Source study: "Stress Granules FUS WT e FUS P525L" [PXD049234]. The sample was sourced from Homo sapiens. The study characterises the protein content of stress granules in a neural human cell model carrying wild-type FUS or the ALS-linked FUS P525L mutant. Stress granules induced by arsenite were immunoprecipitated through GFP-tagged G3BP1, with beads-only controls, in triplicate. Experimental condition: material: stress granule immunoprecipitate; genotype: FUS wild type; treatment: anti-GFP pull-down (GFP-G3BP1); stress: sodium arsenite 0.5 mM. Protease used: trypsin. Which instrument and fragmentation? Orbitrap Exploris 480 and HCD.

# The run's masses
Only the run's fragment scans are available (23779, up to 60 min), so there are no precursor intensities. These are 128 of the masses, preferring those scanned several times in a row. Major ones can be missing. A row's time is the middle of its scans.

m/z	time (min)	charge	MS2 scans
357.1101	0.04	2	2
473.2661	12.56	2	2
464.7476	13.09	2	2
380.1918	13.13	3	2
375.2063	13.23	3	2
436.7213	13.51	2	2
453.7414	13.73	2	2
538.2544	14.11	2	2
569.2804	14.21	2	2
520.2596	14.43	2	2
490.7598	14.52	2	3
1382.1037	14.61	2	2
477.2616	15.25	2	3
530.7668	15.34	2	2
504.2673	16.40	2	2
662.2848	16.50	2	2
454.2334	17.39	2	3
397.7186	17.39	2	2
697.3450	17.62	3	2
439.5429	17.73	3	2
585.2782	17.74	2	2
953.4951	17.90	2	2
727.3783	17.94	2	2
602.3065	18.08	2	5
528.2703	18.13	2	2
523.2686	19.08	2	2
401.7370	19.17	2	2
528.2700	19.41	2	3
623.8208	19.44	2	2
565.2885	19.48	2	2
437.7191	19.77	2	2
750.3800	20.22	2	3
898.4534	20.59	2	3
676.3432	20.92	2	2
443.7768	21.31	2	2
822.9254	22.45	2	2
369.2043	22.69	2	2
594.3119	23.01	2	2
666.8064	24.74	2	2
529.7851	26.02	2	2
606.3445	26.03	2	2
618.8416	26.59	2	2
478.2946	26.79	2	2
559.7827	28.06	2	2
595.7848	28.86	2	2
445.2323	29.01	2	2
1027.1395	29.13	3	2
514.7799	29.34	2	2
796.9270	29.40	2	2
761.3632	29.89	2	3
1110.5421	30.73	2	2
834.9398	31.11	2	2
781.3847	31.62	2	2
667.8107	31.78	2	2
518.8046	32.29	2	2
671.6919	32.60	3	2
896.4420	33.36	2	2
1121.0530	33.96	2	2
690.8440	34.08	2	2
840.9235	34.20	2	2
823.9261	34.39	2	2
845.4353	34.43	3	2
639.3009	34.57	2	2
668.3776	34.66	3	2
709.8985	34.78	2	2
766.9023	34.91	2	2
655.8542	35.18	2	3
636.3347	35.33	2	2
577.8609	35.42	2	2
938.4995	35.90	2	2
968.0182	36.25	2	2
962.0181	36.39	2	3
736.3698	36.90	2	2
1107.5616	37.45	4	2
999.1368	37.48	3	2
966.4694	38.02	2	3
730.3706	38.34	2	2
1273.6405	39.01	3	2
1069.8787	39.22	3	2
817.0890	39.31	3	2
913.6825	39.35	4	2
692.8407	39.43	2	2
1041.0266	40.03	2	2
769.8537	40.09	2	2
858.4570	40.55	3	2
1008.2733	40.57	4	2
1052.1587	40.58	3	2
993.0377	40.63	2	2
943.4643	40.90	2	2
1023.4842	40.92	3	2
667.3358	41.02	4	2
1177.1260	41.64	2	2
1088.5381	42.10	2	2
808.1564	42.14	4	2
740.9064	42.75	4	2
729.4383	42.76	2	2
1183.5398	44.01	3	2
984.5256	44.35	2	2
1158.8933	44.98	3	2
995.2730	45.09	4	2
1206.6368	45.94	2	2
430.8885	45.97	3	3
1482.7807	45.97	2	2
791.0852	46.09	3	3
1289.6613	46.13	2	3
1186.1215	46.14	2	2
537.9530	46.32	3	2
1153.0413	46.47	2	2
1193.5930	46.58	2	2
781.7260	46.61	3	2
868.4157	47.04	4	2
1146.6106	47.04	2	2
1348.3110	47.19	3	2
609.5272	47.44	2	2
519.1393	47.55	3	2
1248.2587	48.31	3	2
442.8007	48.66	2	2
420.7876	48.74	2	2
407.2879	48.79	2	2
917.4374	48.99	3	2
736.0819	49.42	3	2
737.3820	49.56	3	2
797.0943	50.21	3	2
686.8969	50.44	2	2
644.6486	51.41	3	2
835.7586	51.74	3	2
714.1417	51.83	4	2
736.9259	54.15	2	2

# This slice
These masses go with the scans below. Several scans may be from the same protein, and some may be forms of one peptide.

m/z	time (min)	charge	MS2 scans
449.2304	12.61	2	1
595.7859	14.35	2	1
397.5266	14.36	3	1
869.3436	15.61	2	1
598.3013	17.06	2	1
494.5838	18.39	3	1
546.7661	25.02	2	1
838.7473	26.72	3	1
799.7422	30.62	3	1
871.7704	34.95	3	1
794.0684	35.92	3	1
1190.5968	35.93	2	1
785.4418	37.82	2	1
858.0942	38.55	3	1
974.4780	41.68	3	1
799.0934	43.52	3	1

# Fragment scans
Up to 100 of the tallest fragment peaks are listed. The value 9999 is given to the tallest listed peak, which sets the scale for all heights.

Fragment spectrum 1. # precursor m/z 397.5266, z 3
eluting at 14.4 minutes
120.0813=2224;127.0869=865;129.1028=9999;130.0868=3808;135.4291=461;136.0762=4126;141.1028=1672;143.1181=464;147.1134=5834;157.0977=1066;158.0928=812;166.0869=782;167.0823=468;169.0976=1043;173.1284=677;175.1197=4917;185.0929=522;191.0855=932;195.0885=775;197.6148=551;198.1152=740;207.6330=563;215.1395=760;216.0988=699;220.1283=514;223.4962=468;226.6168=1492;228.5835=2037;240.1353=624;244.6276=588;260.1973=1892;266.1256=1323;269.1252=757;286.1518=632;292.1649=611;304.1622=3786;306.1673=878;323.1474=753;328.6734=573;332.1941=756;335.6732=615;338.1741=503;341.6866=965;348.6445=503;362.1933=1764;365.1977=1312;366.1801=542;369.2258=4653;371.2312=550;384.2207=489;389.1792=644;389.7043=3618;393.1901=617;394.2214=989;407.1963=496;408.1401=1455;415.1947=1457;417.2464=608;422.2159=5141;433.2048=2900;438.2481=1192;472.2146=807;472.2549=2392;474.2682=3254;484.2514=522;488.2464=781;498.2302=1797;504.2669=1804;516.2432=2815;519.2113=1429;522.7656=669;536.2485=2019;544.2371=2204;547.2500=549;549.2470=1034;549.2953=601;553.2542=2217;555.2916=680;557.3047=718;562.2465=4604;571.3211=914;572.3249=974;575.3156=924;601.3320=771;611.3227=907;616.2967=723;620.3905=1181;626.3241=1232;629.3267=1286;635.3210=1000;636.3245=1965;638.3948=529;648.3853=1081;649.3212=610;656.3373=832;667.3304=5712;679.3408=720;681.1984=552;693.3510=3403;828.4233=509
First choice: ERETLEEER
Confidence: very strong
Source protein: Centrobin (CNTROB, Q8N137)
Assigned peaks: 175.1197 is y1 +R; 304.1622 is y2 +E; 433.2048 is y3 +E; 562.2465 is y4 +E; 338.1741 is y5++ +L; 286.1518 is b2 +ER; 415.1947 is b3 +E; 516.2432 is b4 +T; 629.3267 is b5 +L; 158.0928 is y1-NH3; 544.2371 is y4-H2O; 269.1252 is b2-NH3; 498.2302 is b4-H2O; 611.3227 is b5-H2O; 488.2464 is a4; 601.3320 is a5

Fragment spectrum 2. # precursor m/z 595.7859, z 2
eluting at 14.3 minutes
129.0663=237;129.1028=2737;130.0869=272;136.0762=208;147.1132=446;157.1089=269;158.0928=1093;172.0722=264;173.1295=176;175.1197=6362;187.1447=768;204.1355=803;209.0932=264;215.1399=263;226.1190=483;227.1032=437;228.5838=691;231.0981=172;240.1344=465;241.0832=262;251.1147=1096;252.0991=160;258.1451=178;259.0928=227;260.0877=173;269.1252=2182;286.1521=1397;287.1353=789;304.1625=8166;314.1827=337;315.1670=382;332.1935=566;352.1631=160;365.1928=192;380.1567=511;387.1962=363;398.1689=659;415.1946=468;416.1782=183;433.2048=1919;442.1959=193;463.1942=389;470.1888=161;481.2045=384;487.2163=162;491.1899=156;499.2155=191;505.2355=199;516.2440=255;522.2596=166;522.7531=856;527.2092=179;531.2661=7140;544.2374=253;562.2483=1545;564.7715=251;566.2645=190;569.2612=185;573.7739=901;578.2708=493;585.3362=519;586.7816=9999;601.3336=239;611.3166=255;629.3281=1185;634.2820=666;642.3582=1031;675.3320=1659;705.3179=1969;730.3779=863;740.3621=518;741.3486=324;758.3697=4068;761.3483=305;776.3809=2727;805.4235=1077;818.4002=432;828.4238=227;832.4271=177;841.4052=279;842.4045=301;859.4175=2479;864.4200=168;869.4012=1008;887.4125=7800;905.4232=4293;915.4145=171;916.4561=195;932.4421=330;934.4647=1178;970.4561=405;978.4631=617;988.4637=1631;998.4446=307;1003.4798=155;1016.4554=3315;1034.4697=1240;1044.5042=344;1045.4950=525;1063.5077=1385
The same neutral mass as scan 1, in a different charge state and at about the same time. The peaks in common include that scan's b2, b3, b4, b5, y1, y2, y3 and y4.
First choice: ERETLEEER
Confidence: very strong
Source protein: Centrobin (CNTROB, Q8N137)
Assigned peaks: 175.1197 is y1 +R; 304.1625 is y2 +E; 433.2048 is y3 +E; 562.2483 is y4 +E; 675.3320 is y5 +L; 776.3809 is y6 +T; 905.4232 is y7 +E; 531.2661 is y8++ +R; 286.1521 is b2 +ER; 415.1946 is b3 +E; 516.2440 is b4 +T; 629.3281 is b5 +L; 315.1670 is b5++; 758.3697 is b6 +E; 887.4125 is b7 +E; 1016.4554 is b8 +E; 157.1089 is y1-H2O; 158.0928 is y1-NH3; 287.1353 is y2-NH3; 416.1782 is y3-NH3; 544.2374 is y4-H2O; 1044.5042 is y8-NH3; 522.2596 is y8-H2O++; 522.7531 is y8-NH3++; 269.1252 is b2-NH3; 398.1689 is b3-NH3; 499.2155 is b4-NH3; 611.3166 is b5-H2O; 740.3621 is b6-H2O; 741.3486 is b6-NH3; 869.4012 is b7-H2O; 998.4446 is b8-H2O; 387.1962 is a3; 601.3336 is a5; 730.3779 is a6; 859.4175 is a7; 988.4637 is a8; 586.7816 is prec-H2O++; 187.1447 is internal TL-CO; 215.1399 is internal TL; 231.0981 is internal ET; 241.0832 is internal EE-H2O; 259.0928 is internal EE

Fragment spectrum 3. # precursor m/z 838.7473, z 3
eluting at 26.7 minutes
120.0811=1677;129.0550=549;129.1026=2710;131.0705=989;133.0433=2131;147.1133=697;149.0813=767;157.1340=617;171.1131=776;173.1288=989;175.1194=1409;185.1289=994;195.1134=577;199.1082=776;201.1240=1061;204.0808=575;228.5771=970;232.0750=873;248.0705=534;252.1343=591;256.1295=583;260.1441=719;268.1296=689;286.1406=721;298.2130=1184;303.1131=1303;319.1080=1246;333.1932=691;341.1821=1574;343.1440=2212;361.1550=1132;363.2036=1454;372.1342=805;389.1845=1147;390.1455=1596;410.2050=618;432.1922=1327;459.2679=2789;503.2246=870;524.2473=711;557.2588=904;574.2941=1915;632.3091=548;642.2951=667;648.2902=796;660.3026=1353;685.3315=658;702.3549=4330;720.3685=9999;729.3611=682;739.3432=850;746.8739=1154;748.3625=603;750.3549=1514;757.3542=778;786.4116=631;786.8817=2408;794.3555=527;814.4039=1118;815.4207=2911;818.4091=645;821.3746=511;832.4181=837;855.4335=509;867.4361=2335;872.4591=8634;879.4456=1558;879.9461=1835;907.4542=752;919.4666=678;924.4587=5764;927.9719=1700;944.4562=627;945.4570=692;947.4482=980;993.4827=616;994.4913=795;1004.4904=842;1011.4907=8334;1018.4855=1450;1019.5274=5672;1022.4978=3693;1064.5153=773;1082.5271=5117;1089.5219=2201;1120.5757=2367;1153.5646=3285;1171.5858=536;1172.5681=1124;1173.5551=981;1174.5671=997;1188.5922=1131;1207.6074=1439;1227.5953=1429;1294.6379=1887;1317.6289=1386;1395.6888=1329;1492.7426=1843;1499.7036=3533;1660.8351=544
First choice: MKEPSSPPPAPTSSTFGLQDGNLR
Confidence: very strong
Source protein: MICOS complex subunit MIC25 (CHCHD6, Q9BRQ6)
Assigned peaks: 175.1194 is y1 +R; 459.2679 is y4 +GNL; 574.2941 is y5 +D; 702.3549 is y6 +Q; 872.4591 is y8 +GL; 1019.5274 is y9 +F; 1120.5757 is y10 +T; 1207.6074 is y11 +S; 1294.6379 is y12 +S; 1395.6888 is y13 +T; 1492.7426 is y14 +P; 746.8739 is y14++; 1660.8351 is y16 +PA; 879.4456 is y17++ +P; 927.9719 is y18++ +P; 260.1441 is b2 +MK; 389.1845 is b3 +E; 660.3026 is b6 +PSS; 757.3542 is b7 +P; 1022.4978 is b10 +PPA; 748.3625 is b15++; 685.3315 is y6-NH3; 855.4335 is y8-NH3; 919.4666 is y18-NH3++; 642.2951 is b6-H2O; 739.3432 is b7-H2O; 1004.4904 is b10-H2O; 632.3091 is a6; 729.3611 is a7; 268.1296 is internal PTS-H2O; 286.1406 is internal PTS; 363.2036 is internal PPPA; 120.0811 is imm. F; 879.9461 is y17++ 13C

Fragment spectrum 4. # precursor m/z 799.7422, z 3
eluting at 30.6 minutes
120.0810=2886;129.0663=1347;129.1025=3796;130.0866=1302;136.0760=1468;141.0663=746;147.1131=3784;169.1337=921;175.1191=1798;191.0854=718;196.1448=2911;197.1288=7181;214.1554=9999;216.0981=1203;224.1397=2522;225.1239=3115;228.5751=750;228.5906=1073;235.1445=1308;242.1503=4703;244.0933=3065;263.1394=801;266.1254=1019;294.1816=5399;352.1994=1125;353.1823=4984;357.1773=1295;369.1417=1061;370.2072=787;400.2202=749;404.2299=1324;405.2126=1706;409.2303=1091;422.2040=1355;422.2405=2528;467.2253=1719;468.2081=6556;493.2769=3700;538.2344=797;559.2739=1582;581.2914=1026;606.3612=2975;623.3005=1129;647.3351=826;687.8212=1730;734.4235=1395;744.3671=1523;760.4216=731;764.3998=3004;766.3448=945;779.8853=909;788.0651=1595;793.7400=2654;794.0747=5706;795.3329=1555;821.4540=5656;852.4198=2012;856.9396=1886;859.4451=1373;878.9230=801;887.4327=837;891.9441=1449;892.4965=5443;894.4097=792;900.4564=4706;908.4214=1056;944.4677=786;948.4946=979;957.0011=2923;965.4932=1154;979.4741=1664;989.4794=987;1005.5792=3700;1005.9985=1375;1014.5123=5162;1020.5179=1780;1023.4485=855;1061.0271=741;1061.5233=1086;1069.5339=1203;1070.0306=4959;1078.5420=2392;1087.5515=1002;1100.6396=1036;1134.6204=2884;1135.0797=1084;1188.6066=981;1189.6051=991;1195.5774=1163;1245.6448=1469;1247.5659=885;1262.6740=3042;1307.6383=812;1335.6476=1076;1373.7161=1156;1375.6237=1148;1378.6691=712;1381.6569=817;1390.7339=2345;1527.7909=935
First choice: QLQDLSGQHQQELASQLAQFK
Confidence: very strong
Source protein: Centrobin (CNTROB, Q8N137)
Assigned peaks: 147.1131 is y1 +K; 294.1816 is y2 +F; 422.2405 is y3 +Q; 493.2769 is y4 +A; 606.3612 is y5 +L; 734.4235 is y6 +Q; 821.4540 is y7 +S; 892.4965 is y8 +A; 1005.5792 is y9 +L; 1134.6204 is y10 +E; 1262.6740 is y11 +Q; 1390.7339 is y12 +Q; 1527.7909 is y13 +H; 764.3998 is y13++; 856.9396 is y15++ +GQ; 900.4564 is y16++ +S; 957.0011 is y17++ +L; 1014.5123 is y18++ +D; 1078.5420 is y19++ +Q; 1135.0797 is y20++ +L; 242.1503 is b2 +QL; 370.2072 is b3 +Q; 129.1025 is y1-H2O; 130.0866 is y1-NH3; 404.2299 is y3-H2O; 405.2126 is y3-NH3; 1245.6448 is y11-NH3; 1373.7161 is y12-NH3; 891.9441 is y16-NH3++; 948.4946 is y17-NH3++; 1005.9985 is y18-NH3++; 1069.5339 is y19-H2O++; 1070.0306 is y19-NH3++; 224.1397 is b2-H2O; 225.1239 is b2-NH3; 352.1994 is b3-H2O; 353.1823 is b3-NH3; 467.2253 is b4-H2O; 468.2081 is b4-NH3; 581.2914 is b5-NH3; 852.4198 is b8-H2O; 989.4794 is b9-H2O; 559.2739 is b10-H2O++; 623.3005 is b11-H2O++; 1375.6237 is b12-NH3; 687.8212 is b12-H2O++; 744.3671 is b13-H2O++; 779.8853 is b14-H2O++; 887.4327 is b16-H2O++; 944.4677 is b17-NH3++; 214.1554 is a2; 793.7400 is prec-H2O+++; 794.0747 is prec-NH3+++; 216.0981 is internal SQ; 244.0933 is internal QD; 266.1254 is internal QH; 357.1773 is internal LQD; 400.2202 is internal LASQ; 120.0810 is imm. F

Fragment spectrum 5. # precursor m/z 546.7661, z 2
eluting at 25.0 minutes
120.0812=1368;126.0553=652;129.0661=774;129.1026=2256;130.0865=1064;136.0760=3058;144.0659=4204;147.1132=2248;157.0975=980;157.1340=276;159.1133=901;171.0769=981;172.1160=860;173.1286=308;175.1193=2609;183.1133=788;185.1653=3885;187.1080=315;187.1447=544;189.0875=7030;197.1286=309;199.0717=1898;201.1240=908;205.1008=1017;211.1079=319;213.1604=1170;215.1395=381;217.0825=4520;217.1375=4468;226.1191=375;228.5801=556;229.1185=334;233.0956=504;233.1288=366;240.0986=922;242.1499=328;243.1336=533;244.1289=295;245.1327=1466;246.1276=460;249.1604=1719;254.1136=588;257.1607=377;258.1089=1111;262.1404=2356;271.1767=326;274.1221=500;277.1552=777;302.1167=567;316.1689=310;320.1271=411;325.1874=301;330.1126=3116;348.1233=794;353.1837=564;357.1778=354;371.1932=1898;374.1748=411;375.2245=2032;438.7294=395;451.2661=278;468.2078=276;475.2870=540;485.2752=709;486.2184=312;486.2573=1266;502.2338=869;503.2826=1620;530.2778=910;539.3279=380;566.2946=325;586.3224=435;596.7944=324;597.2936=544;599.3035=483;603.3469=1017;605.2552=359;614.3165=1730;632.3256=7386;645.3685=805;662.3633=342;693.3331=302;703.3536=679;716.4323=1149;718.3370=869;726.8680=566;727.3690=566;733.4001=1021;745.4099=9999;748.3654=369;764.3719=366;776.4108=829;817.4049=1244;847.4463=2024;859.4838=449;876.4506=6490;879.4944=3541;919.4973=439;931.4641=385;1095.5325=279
First choice: DTMIEQLDK
Confidence: very strong
Source protein: Centrobin (CNTROB, Q8N137)
Assigned peaks: 147.1132 is y1 +K; 262.1404 is y2 +D; 375.2245 is y3 +L; 503.2826 is y4 +Q; 632.3256 is y5 +E; 745.4099 is y6 +I; 876.4506 is y7 +M; 438.7294 is y7++; 217.0825 is b2 +DT; 348.1233 is b3 +M; 129.1026 is y1-H2O; 130.0865 is y1-NH3; 244.1289 is y2-H2O; 485.2752 is y4-H2O; 486.2573 is y4-NH3; 614.3165 is y5-H2O; 199.0717 is b2-H2O; 330.1126 is b3-H2O; 189.0875 is a2; 320.1271 is a3; 201.1240 is internal LD-CO; 205.1008 is internal TM-CO; 215.1395 is internal IE-CO; 217.1375 is internal MI-CO; 229.1185 is internal LD; 233.0956 is internal TM; 240.0986 is internal EQ-H2O; 242.1499 is internal QL; 243.1336 is internal IE; 245.1327 is internal MI; 258.1089 is internal EQ; 353.1837 is internal IEQ-H2O; 357.1778 is internal QLD; 371.1932 is internal IEQ; 374.1748 is internal MIE; 486.2184 is internal EQLD; 502.2338 is internal MIEQ

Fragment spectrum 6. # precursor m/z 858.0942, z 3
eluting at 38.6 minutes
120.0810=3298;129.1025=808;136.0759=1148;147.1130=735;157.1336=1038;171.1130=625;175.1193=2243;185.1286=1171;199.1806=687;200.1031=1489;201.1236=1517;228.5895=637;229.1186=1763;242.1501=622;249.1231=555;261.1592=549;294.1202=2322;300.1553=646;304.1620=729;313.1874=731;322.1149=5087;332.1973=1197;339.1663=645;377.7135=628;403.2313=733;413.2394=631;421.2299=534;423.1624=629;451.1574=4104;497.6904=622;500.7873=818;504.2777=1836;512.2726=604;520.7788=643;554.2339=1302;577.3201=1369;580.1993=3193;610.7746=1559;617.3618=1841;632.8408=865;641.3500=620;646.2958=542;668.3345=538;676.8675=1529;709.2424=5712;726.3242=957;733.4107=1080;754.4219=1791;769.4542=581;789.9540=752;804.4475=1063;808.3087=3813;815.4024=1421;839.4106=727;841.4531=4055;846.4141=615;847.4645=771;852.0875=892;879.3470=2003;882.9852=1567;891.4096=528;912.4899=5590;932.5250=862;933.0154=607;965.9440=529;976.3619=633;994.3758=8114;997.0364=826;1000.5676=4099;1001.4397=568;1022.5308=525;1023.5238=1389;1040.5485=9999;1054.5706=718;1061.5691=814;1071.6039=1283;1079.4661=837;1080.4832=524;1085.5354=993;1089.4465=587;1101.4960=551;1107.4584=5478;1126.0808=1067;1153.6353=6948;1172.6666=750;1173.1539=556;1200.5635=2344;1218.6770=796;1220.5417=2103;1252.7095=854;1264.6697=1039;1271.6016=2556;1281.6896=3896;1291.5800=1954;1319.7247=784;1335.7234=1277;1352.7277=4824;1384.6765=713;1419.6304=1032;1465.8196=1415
First choice: SN[Ammonia-loss]HEEEVADLLAQIQASHITVER
Confidence: moderate
Source protein: Neurofilament medium polypeptide (NEFM, P07197), if the peptide is right
Assigned peaks: 175.1193 is y1 +R; 304.1620 is y2 +E; 403.2313 is y3 +V; 504.2777 is y4 +T; 617.3618 is y5 +I; 754.4219 is y6 +H; 377.7135 is y6++; 841.4531 is y7 +S; 421.2299 is y7++; 912.4899 is y8 +A; 1040.5485 is y9 +Q; 520.7788 is y9++; 1153.6353 is y10 +I; 577.3201 is y10++; 1281.6896 is y11 +Q; 641.3500 is y11++; 1352.7277 is y12 +A; 676.8675 is y12++; 1465.8196 is y13 +L; 733.4107 is y13++; 789.9540 is y14++ +L; 847.4645 is y15++ +D; 882.9852 is y16++ +A; 932.5250 is y17++ +V; 997.0364 is y18++ +E; 1061.5691 is y19++ +E; 1126.0808 is y20++ +E; 322.1149 is b3 +SN[Ammonia-loss]H; 451.1574 is b4 +E; 580.1993 is b5 +E; 709.2424 is b6 +E; 808.3087 is b7 +V; 879.3470 is b8 +A; 994.3758 is b9 +D; 497.6904 is b9++; 1107.4584 is b10 +L; 554.2339 is b10++; 1220.5417 is b11 +L; 610.7746 is b11++; 1291.5800 is b12 +A; 646.2958 is b12++; 1419.6304 is b13 +Q; 1022.5308 is y9-H2O; 1023.5238 is y9-NH3; 1264.6697 is y11-NH3; 632.8408 is y11-NH3++; 976.3619 is b9-H2O; 1089.4465 is b10-H2O; 294.1202 is a3; 423.1624 is a4; 1079.4661 is a10; 852.0875 is prec-H2O+++; 157.1336 is internal LA-CO; 171.1130 is internal VA; 185.1286 is internal LA; 200.1031 is internal AQ; 201.1236 is internal TV; 229.1186 is internal EV; 242.1501 is internal QI; 300.1553 is internal EVA; 313.1874 is internal LAQ; 413.2394 is internal ADLL

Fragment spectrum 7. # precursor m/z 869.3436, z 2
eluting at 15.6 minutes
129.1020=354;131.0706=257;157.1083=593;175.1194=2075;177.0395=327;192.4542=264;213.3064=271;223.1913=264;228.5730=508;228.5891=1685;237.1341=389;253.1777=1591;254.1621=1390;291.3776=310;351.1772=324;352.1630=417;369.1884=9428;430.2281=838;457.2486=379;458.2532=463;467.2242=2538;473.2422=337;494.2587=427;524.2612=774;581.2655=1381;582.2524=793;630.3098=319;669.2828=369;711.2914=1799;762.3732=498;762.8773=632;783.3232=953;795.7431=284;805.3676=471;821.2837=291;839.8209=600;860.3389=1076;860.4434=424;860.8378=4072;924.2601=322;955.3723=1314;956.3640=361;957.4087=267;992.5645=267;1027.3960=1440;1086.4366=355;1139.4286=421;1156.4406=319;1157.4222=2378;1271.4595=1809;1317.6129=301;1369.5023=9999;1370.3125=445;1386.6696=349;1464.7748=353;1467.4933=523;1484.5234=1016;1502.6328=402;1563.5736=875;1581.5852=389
First choice: RPDPDSDEDEDYER
Confidence: very strong
Source protein: Splicing factor 45 (RBM17, Q96I25)
Assigned peaks: 175.1194 is y1 +R; 467.2242 is y3 +YE; 582.2524 is y4 +D; 711.2914 is y5 +E; 955.3723 is y7 +ED; 1157.4222 is y9 +SD; 1369.5023 is y11 +PD; 1484.5234 is y12 +D; 1581.5852 is y13 +P; 254.1621 is b2 +RP; 369.1884 is b3 +D; 581.2655 is b5 +PD; 783.3232 is b7 +SD; 1027.3960 is b9 +ED; 1156.4406 is b10 +E; 1271.4595 is b11 +D; 1563.5736 is b13 +YE; 157.1083 is y1-H2O; 1467.4933 is y12-NH3; 237.1341 is b2-NH3; 351.1772 is b3-H2O; 352.1630 is b3-NH3; 860.3389 is prec-H2O++; 860.8378 is prec-NH3++

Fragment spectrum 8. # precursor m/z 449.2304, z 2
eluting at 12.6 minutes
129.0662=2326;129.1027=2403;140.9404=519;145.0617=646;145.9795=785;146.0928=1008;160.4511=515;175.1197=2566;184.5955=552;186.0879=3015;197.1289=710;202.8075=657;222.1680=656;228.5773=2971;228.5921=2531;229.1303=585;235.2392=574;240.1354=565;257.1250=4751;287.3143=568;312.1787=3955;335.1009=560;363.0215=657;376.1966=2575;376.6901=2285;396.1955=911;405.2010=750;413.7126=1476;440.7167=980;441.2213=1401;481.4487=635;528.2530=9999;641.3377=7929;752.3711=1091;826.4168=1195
First choice: AGQLSEHR
Confidence: very strong
Source protein: Centrobin (CNTROB, Q8N137)
Assigned peaks: 175.1197 is y1 +R; 312.1787 is y2 +H; 441.2213 is y3 +E; 528.2530 is y4 +S; 641.3377 is y5 +L; 826.4168 is y7 +GQ; 413.7126 is y7++; 129.0662 is b2 +AG; 257.1250 is b3 +Q; 752.3711 is y6-NH3; 376.1966 is y6-H2O++; 376.6901 is y6-NH3++; 405.2010 is y7-NH3++; 229.1303 is a3; 440.7167 is prec-NH3++; 186.0879 is internal GQ

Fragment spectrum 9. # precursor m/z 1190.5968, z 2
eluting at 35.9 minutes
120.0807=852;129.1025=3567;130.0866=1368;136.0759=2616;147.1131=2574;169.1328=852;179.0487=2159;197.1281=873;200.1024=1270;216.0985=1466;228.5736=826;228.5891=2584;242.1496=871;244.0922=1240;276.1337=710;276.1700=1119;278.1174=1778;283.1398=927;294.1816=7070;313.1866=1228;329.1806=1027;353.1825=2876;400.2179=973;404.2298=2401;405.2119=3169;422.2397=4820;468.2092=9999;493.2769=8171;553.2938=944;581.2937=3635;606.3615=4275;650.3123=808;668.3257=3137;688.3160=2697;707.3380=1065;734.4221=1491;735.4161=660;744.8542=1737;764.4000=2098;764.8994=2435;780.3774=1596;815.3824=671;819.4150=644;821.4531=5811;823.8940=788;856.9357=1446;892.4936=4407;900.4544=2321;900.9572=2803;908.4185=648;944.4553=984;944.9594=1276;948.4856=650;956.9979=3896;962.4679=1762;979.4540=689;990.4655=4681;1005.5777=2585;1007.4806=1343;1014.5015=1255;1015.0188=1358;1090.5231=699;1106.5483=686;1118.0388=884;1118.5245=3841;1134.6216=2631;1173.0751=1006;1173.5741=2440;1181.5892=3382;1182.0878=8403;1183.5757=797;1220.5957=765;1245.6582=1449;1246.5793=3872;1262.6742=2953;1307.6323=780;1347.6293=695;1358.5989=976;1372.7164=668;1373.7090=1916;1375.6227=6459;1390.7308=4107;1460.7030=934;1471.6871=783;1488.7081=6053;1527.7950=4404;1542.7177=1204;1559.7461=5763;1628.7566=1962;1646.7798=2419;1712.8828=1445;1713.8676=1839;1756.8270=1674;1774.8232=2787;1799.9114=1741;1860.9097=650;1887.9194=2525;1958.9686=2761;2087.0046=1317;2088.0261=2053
Compared with scan 4, the neutral mass is about 17.03 Da lighter. The peaks in common include scan 4's y10, y11, y12, y13, y13++, y15++, y16++ and y17++. Moved by the same mass: scan 4's b3 to 353.1825.
First choice: [Gln->pyro-Glu]-QLQDLSGQHQQELASQLAQFK
Confidence: very strong
Source protein: Centrobin (CNTROB, Q8N137)
Assigned peaks: 147.1131 is y1 +K; 294.1816 is y2 +F; 422.2397 is y3 +Q; 493.2769 is y4 +A; 606.3615 is y5 +L; 734.4221 is y6 +Q; 821.4531 is y7 +S; 892.4936 is y8 +A; 1005.5777 is y9 +L; 1134.6216 is y10 +E; 1262.6742 is y11 +Q; 1390.7308 is y12 +Q; 1527.7950 is y13 +H; 764.4000 is y13++; 1712.8828 is y15 +GQ; 856.9357 is y15++; 1799.9114 is y16 +S; 900.4544 is y16++; 956.9979 is y17++ +L; 353.1825 is b3 +[Gln->pyro-Glu]-QLQ; 468.2092 is b4 +D; 581.2937 is b5 +L; 668.3257 is b6 +S; 990.4655 is b9 +GQH; 1118.5245 is b10 +Q; 1246.5793 is b11 +Q; 1375.6227 is b12 +E; 688.3160 is b12++; 1488.7081 is b13 +L; 744.8542 is b13++; 1559.7461 is b14 +A; 780.3774 is b14++; 1646.7798 is b15 +S; 823.8940 is b15++; 1774.8232 is b16 +Q; 1887.9194 is b17 +L; 944.4553 is b17++; 1958.9686 is b18 +A; 2087.0046 is b19 +Q; 129.1025 is y1-H2O; 130.0866 is y1-NH3; 276.1700 is y2-H2O; 404.2298 is y3-H2O; 405.2119 is y3-NH3; 1245.6582 is y11-NH3; 1372.7164 is y12-H2O; 1373.7090 is y12-NH3; 948.4856 is y17-NH3++; 650.3123 is b6-H2O; 707.3380 is b7-H2O; 1358.5989 is b12-NH3; 1471.6871 is b13-NH3; 1542.7177 is b14-NH3; 1628.7566 is b15-H2O; 815.3824 is b15-NH3++; 1756.8270 is b16-H2O; 197.1281 is a2; 962.4679 is a9; 1090.5231 is a10; 1347.6293 is a12; 1181.5892 is prec-H2O++; 1182.0878 is prec-NH3++; 200.1024 is internal AQ; 216.0985 is internal SQ; 242.1496 is internal LQ; 244.0922 is internal QD; 276.1337 is internal QF; 313.1866 is internal QLA; 329.1806 is internal SQL; 400.2179 is internal LASQ; 120.0807 is imm. F; 764.8994 is y13++ 13C; 900.9572 is y16++ 13C; 944.9594 is b17++ 13C

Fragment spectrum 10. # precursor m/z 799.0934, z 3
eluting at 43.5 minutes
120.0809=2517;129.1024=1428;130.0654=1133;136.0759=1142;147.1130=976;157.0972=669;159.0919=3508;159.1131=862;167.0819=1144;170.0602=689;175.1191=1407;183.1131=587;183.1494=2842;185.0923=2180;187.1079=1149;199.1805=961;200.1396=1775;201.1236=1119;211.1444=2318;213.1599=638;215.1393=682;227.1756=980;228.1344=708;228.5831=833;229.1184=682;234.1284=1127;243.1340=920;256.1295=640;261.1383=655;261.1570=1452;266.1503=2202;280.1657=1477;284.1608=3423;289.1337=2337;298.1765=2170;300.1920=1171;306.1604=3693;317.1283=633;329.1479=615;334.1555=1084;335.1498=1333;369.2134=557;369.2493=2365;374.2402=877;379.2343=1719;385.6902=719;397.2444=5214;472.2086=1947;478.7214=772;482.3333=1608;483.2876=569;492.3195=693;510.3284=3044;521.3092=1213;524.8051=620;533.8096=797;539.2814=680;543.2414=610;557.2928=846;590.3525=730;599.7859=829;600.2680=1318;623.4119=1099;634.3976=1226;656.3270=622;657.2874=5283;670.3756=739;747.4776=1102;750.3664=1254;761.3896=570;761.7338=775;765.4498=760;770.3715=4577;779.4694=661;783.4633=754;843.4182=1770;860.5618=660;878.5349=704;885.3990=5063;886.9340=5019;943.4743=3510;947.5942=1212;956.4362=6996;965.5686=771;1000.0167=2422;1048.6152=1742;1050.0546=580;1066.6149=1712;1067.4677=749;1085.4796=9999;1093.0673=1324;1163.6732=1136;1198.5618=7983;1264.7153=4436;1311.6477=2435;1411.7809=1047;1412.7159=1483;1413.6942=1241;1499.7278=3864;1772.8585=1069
First choice: LPSVLISSVSTLLEADLGQHC[Carbamidomethyl]R
Confidence: very strong
Source protein: Unhealthy ribosome biogenesis protein 2 homolog (URB2, Q14146)
Assigned peaks: 175.1191 is y1 +R; 335.1498 is y2 +C[Carbamidomethyl]; 472.2086 is y3 +H; 600.2680 is y4 +Q; 657.2874 is y5 +G; 329.1479 is y5++; 770.3715 is y6 +L; 385.6902 is y6++; 885.3990 is y7 +D; 956.4362 is y8 +A; 478.7214 is y8++; 1085.4796 is y9 +E; 543.2414 is y9++; 1198.5618 is y10 +L; 599.7859 is y10++; 1311.6477 is y11 +L; 656.3270 is y11++; 1499.7278 is y13 +ST; 750.3664 is y13++; 843.4182 is y15++ +SV; 1772.8585 is y16 +S; 886.9340 is y16++; 943.4743 is y17++ +I; 1000.0167 is y18++ +L; 1093.0673 is y20++ +SV; 211.1444 is b2 +LP; 298.1765 is b3 +S; 397.2444 is b4 +V; 510.3284 is b5 +L; 623.4119 is b6 +I; 1067.4677 is y9-H2O; 280.1657 is b3-H2O; 379.2343 is b4-H2O; 492.3195 is b5-H2O; 779.4694 is b8-H2O; 878.5349 is b9-H2O; 965.5686 is b10-H2O; 1066.6149 is b11-H2O; 183.1494 is a2; 369.2493 is a4; 482.3333 is a5; 157.0972 is internal PS-CO; 159.1131 is internal SV-CO; 167.0819 is internal PS-H2O; 183.1131 is internal IS-H2O; 185.0923 is internal PS; 187.1079 is internal SV; 199.1805 is internal LI-CO; 201.1236 is internal IS; 213.1599 is internal VL; 215.1393 is internal TL; 227.1756 is internal LI; 229.1184 is internal DL; 243.1340 is internal LE; 266.1503 is internal PSV-H2O; 284.1608 is internal PSV; 300.1920 is internal SVL

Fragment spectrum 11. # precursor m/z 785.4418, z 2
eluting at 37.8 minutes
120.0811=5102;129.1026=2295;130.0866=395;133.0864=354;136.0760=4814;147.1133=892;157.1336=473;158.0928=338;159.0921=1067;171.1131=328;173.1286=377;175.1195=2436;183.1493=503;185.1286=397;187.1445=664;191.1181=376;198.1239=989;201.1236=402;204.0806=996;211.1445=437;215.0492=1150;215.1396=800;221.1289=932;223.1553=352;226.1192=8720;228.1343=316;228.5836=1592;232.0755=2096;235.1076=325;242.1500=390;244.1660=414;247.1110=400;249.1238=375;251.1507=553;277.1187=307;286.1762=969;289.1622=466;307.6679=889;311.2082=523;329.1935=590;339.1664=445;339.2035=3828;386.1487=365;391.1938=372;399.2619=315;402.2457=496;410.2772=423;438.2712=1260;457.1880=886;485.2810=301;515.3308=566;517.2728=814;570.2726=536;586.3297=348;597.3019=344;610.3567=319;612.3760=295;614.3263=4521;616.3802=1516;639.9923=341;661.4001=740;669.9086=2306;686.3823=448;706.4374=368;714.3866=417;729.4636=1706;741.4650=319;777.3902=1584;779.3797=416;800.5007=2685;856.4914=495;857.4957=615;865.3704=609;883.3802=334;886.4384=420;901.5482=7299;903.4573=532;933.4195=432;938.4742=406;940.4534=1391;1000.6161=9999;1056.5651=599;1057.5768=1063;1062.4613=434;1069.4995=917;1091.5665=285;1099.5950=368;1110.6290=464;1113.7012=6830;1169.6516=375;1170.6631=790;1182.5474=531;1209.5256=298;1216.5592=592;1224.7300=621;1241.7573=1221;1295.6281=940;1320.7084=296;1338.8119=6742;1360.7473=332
First choice: AC[Carbamidomethyl]PQIVTALTLLNR
Confidence: very strong
Source protein: Unhealthy ribosome biogenesis protein 2 homolog (URB2, Q14146)
Assigned peaks: 175.1195 is y1 +R; 289.1622 is y2 +N; 402.2457 is y3 +L; 515.3308 is y4 +L; 616.3802 is y5 +T; 729.4636 is y6 +L; 800.5007 is y7 +A; 901.5482 is y8 +T; 1000.6161 is y9 +V; 1113.7012 is y10 +I; 1241.7573 is y11 +Q; 1338.8119 is y12 +P; 669.9086 is y12++; 232.0755 is b2 +AC[Carbamidomethyl]; 457.1880 is b4 +PQ; 570.2726 is b5 +I; 158.0928 is y1-NH3; 1224.7300 is y11-NH3; 612.3760 is y11-H2O++; 661.4001 is y12-NH3++; 204.0806 is a2; 157.1336 is internal AL-CO; 173.1286 is internal VT-CO; 185.1286 is internal AL; 198.1239 is internal PQ-CO; 201.1236 is internal VT; 226.1192 is internal PQ; 228.1343 is internal LN; 242.1500 is internal QI; 339.2035 is internal PQI; 386.1487 is internal C[Carbamidomethyl]PQ; 438.2712 is internal PQIV; 610.3567 is internal PQIVTA
Apparently also in the isolation window: TIAIIAEGIPEALTR, 2+, precursor 784.46. Ions: 215.1396 is b2; 286.1762 is b3; 399.2619 is b4; 686.3823 is y6; 856.4914 is y8; 1056.5651 is y10; 1169.6516 is y11

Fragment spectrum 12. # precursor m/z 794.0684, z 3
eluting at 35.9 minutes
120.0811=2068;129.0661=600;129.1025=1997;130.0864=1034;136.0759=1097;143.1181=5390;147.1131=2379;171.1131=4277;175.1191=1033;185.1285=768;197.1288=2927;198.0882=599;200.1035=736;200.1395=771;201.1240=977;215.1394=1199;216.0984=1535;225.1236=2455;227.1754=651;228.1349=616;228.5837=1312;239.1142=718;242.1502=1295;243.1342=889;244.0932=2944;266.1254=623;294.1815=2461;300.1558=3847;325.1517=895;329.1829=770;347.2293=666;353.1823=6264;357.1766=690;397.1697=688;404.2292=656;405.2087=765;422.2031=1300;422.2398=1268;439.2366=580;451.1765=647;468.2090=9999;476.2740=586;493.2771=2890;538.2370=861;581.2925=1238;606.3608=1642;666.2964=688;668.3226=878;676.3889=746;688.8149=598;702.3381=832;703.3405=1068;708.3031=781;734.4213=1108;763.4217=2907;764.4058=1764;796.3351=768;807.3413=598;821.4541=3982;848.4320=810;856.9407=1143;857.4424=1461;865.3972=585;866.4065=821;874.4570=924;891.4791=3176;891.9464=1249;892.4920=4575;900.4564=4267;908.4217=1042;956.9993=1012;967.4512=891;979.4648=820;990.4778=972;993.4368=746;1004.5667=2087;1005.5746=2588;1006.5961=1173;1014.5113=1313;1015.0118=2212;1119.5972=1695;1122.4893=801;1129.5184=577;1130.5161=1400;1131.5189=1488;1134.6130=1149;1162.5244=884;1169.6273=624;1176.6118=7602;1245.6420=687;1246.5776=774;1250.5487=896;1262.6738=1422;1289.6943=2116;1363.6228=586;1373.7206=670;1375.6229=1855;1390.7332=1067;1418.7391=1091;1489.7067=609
Same neutral mass as scan 9, at another charge and at about the same time. Shared peaks include scan 9's y9, y10, y11, y12, y13++, y15++, y16++ and y17++.
First choice: [Gln->pyro-Glu]-QLQDLSGQHQQELASQLAQFK
Confidence: very strong
Source protein: Centrobin (CNTROB, Q8N137)
Assigned peaks: 147.1131 is y1 +K; 294.1815 is y2 +F; 422.2398 is y3 +Q; 493.2771 is y4 +A; 606.3608 is y5 +L; 734.4213 is y6 +Q; 821.4541 is y7 +S; 892.4920 is y8 +A; 1005.5746 is y9 +L; 1134.6130 is y10 +E; 1262.6738 is y11 +Q; 1390.7332 is y12 +Q; 764.4058 is y13++ +H; 856.9407 is y15++ +GQ; 900.4564 is y16++ +S; 956.9993 is y17++ +L; 1014.5113 is y18++ +D; 225.1236 is b2 +[Gln->pyro-Glu]-QL; 353.1823 is b3 +Q; 468.2090 is b4 +D; 581.2925 is b5 +L; 668.3226 is b6 +S; 1246.5776 is b11; 1375.6229 is b12 +E; 129.1025 is y1-H2O; 130.0864 is y1-NH3; 404.2292 is y3-H2O; 1245.6420 is y11-NH3; 848.4320 is y15-NH3++; 891.9464 is y16-NH3++; 197.1288 is a2; 185.1285 is internal LA; 198.0882 is internal SQ-H2O; 200.1035 is internal AQ; 201.1240 is internal LS; 215.1394 is internal EL-CO; 216.0984 is internal SQ; 242.1502 is internal LQ; 243.1342 is internal EL; 244.0932 is internal QD; 266.1254 is internal QH; 329.1829 is internal SQL; 357.1766 is internal LQD; 120.0811 is imm. F; 857.4424 is y15++ 13C; 1015.0118 is y18++ 13C
Apparently also in the isolation window: GIELGDIQSSIESIK, 2+, precursor 794.92. Ions: 171.1131 is b2; 300.1558 is b3; 347.2293 is y3; 476.2740 is y4; 676.3889 is y6; 763.4217 is y7; 891.4791 is y8; 1004.5667 is y9; 1119.5972 is y10; 1176.6118 is y11; 1289.6943 is y12; 1418.7391 is y13

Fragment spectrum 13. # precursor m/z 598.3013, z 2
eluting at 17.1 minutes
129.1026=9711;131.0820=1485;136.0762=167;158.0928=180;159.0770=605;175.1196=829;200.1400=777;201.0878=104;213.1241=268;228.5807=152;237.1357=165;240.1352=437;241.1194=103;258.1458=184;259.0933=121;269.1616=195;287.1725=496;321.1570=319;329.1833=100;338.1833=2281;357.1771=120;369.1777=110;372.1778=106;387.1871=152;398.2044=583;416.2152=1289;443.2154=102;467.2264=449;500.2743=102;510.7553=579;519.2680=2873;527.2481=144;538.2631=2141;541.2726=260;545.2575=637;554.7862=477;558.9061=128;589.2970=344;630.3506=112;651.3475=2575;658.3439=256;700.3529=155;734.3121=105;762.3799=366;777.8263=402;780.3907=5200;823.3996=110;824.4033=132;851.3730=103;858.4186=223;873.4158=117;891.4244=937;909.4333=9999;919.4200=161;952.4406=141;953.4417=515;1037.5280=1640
First choice: SAKEEIAEYR
Confidence: very strong
Source protein: Neurofilament medium polypeptide (NEFM, P07197)
Assigned peaks: 175.1196 is y1 +R; 338.1833 is y2 +Y; 467.2264 is y3 +E; 538.2631 is y4 +A; 651.3475 is y5 +I; 780.3907 is y6 +E; 909.4333 is y7 +E; 1037.5280 is y8 +K; 519.2680 is y8++; 554.7862 is y9++ +A; 159.0770 is b2 +SA; 287.1725 is b3 +K; 416.2152 is b4 +E; 545.2575 is b5 +E; 658.3439 is b6 +I; 858.4186 is b8 +AE; 158.0928 is y1-NH3; 321.1570 is y2-NH3; 762.3799 is y6-H2O; 891.4244 is y7-H2O; 510.7553 is y8-NH3++; 269.1616 is b3-H2O; 398.2044 is b4-H2O; 527.2481 is b5-H2O; 131.0820 is a2; 630.3506 is a6; 589.2970 is prec-H2O++; 200.1400 is internal AK; 201.0878 is internal AE; 240.1352 is internal KE-H2O; 258.1458 is internal KE; 259.0933 is internal EE; 329.1833 is internal AKE; 369.1777 is internal KEE-H2O; 372.1778 is internal EEI; 387.1871 is internal KEE; 443.2154 is internal EEIA; 500.2743 is internal KEEI; 136.0762 is imm. Y

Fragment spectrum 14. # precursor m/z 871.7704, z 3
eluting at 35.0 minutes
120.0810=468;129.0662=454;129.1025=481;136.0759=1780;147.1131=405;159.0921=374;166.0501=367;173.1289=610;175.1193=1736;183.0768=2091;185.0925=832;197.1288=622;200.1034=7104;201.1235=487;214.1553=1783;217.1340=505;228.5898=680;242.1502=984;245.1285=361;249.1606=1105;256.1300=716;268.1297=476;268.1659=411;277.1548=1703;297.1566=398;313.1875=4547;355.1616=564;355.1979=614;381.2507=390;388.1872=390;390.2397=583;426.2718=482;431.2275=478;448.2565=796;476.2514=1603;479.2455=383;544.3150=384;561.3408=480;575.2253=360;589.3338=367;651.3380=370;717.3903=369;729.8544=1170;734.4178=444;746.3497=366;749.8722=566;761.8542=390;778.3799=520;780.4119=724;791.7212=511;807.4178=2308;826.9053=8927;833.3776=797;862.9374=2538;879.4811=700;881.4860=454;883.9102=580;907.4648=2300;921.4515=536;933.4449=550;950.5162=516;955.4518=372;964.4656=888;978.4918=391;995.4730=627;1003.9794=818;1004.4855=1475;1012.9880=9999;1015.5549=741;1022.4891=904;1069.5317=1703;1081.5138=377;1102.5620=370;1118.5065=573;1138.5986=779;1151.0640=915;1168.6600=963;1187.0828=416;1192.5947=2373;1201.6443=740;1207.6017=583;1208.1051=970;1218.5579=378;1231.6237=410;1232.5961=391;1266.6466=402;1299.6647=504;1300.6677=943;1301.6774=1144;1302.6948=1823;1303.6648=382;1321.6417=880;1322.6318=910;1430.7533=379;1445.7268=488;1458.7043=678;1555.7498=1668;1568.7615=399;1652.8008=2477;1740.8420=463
First choice: AQLYLPSTSPPHEGLDGFAQELSR
Confidence: very strong
Source protein: Centrobin (CNTROB, Q8N137)
Assigned peaks: 175.1193 is y1 +R; 907.4648 is y8; 1022.4891 is y9 +D; 1192.5947 is y11 +GL; 1321.6417 is y12 +E; 1458.7043 is y13 +H; 729.8544 is y13++; 1555.7498 is y14 +P; 778.3799 is y14++; 1652.8008 is y15 +P; 826.9053 is y15++; 964.4656 is y18++ +STS; 1012.9880 is y19++ +P; 1069.5317 is y20++ +L; 1151.0640 is y21++ +Y; 1207.6017 is y22++ +L; 200.1034 is b2 +AQ; 313.1875 is b3 +L; 476.2514 is b4 +Y; 589.3338 is b5 +L; 1004.4855 is y9-H2O; 955.4518 is y18-H2O++; 1003.9794 is y19-H2O++; 183.0768 is b2-NH3; 448.2565 is a4; 561.3408 is a5; 173.1289 is internal LS-CO; 185.0925 is internal PS; 201.1235 is internal LS; 214.1553 is internal QL-CO; 242.1502 is internal QL; 249.1606 is internal LY-CO; 277.1548 is internal LY; 390.2397 is internal LYL; 120.0810 is imm. F; 136.0759 is imm. Y; 1208.1051 is y22++ 13C

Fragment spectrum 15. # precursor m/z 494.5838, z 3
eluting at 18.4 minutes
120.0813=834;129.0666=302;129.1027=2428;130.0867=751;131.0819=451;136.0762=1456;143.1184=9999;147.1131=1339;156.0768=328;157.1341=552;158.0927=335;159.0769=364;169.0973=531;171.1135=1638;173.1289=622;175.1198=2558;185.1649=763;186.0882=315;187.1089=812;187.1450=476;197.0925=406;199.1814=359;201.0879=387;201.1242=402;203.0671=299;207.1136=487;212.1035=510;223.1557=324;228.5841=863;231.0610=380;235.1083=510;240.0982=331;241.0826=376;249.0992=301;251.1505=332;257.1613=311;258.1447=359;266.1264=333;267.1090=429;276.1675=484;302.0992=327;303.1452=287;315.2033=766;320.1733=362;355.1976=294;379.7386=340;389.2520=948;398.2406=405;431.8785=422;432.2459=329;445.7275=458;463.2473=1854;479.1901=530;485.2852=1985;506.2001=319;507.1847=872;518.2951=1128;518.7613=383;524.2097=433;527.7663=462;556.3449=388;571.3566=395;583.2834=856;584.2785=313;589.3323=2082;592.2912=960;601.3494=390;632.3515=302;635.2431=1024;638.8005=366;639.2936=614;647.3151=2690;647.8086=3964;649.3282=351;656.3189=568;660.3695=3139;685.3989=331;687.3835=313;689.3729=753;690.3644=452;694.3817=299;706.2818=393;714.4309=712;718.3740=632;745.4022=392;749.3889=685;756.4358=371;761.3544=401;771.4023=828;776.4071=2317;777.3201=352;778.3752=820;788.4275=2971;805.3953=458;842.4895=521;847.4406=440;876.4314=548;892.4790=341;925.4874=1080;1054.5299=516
First choice: GLQEEHQAAELTR
Confidence: very strong
Source protein: Centrobin (CNTROB, Q8N137)
Assigned peaks: 175.1198 is y1 +R; 276.1675 is y2 +T; 389.2520 is y3 +L; 518.2951 is y4 +E; 589.3323 is y5 +A; 660.3695 is y6 +A; 788.4275 is y7 +Q; 925.4874 is y8 +H; 463.2473 is y8++; 1054.5299 is y9 +E; 527.7663 is y9++; 592.2912 is y10++ +E; 656.3189 is y11++ +Q; 171.1135 is b2 +GL; 158.0927 is y1-NH3; 771.4023 is y7-NH3; 518.7613 is y9-H2O++; 583.2834 is y10-H2O++; 647.3151 is y11-H2O++; 647.8086 is y11-NH3++; 143.1184 is a2; 201.0879 is internal AE; 249.0992 is internal EH-H2O; 266.1264 is internal HQ; 267.1090 is internal EH; 524.2097 is internal QEEH

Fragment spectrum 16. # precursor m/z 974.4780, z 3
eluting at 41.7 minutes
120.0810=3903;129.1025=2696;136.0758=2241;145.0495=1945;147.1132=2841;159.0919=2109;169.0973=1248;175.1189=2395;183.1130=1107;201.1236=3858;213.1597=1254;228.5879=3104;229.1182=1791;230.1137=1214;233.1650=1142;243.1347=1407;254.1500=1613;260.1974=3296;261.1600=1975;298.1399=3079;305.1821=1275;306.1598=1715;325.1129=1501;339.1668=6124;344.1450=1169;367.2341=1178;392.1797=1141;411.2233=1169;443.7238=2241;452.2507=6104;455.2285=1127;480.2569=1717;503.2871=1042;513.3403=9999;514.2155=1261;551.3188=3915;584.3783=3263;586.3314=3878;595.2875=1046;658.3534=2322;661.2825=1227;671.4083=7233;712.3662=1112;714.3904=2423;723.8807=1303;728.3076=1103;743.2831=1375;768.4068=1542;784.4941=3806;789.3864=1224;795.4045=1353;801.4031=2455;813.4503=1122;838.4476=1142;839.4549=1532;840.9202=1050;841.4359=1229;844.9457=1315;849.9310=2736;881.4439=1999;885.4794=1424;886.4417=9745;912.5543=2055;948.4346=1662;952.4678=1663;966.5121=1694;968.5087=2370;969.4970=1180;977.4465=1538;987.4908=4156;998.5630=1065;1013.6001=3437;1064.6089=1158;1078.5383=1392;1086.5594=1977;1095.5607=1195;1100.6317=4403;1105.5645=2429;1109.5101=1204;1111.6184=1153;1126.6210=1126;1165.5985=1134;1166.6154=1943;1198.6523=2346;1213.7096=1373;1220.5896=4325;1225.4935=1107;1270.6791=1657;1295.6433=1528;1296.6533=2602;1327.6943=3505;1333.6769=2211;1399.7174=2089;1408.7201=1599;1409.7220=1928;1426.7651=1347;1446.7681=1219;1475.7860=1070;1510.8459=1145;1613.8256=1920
First choice: DLDSTFSSLGASDDPAELSTQLSAPGVLK
Confidence: very strong
Source protein: Ras-associating and dilute domain-containing protein (RADIL, Q96JH8)
Assigned peaks: 147.1132 is y1 +K; 260.1974 is y2 +L; 513.3403 is y5 +PGV; 584.3783 is y6 +A; 671.4083 is y7 +S; 784.4941 is y8 +L; 912.5543 is y9 +Q; 1013.6001 is y10 +T; 1100.6317 is y11 +S; 1213.7096 is y12 +L; 1510.8459 is y15 +PAE; 813.4503 is y16++ +D; 229.1182 is b2 +DL; 344.1450 is b3 +D; 129.1025 is y1-H2O; 969.4970 is y20-H2O++; 514.2155 is b5-H2O; 661.2825 is b6-H2O; 948.4346 is b9-H2O; 201.1236 is a2; 254.1500 is internal PGV; 298.1399 is internal PAE; 367.2341 is internal PGVL; 411.2233 is internal PAEL; 120.0810 is imm. F
Apparently also in the isolation window: LFLELLDHEYLTSTVR, 2+, precursor 975.02. Ions: 175.1189 is y1; 261.1600 is b2; 503.2871 is b4; 968.5087 is y8; 1105.5645 is y9; 1220.5896 is y10; 1333.6769 is y11; 1446.7681 is y12

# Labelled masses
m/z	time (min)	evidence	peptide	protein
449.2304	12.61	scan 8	AGQLSEHR	CNTROB
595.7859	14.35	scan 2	ERETLEEER	CNTROB
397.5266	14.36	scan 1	ERETLEEER	CNTROB
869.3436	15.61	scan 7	RPDPDSDEDEDYER	RBM17
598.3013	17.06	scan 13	SAKEEIAEYR	NEFM
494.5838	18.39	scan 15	GLQEEHQAAELTR	CNTROB
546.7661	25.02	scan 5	DTMIEQLDK	CNTROB
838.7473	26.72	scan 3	MKEPSSPPPAPTSSTFGLQDGNLR	CHCHD6
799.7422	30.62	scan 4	QLQDLSGQHQQELASQLAQFK	CNTROB
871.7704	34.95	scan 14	AQLYLPSTSPPHEGLDGFAQELSR	CNTROB
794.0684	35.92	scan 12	[Gln->pyro-Glu]-QLQDLSGQHQQELASQLAQFK	CNTROB
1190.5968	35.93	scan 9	[Gln->pyro-Glu]-QLQDLSGQHQQELASQLAQFK	CNTROB
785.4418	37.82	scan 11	AC[Carbamidomethyl]PQIVTALTLLNR	URB2
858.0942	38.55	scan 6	SN[Ammonia-loss]HEEEVADLLAQIQASHITVER (uncertain)	NEFM, if the peptide is right
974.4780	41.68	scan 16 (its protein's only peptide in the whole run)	DLDSTFSSLGASDDPAELSTQLSAPGVLK	RADIL (rests on one peptide)
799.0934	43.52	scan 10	LPSVLISSVSTLLEADLGQHC[Carbamidomethyl]R	URB2

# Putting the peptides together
- Scans 1, 2, 4, 5, 8, 9, 12, 14 and 15: 6 peptides of Centrobin (CNTROB, Q8N137). These scans cover residues 54-77, 229-237, 259-271, 305-313, 339-346 and 484-504 of its 903 residues.
- Scans 10 and 11: 2 peptides of Unhealthy ribosome biogenesis protein 2 homolog (URB2, Q14146). These scans cover residues 1112-1133 and 1293-1306 of its 1524 residues.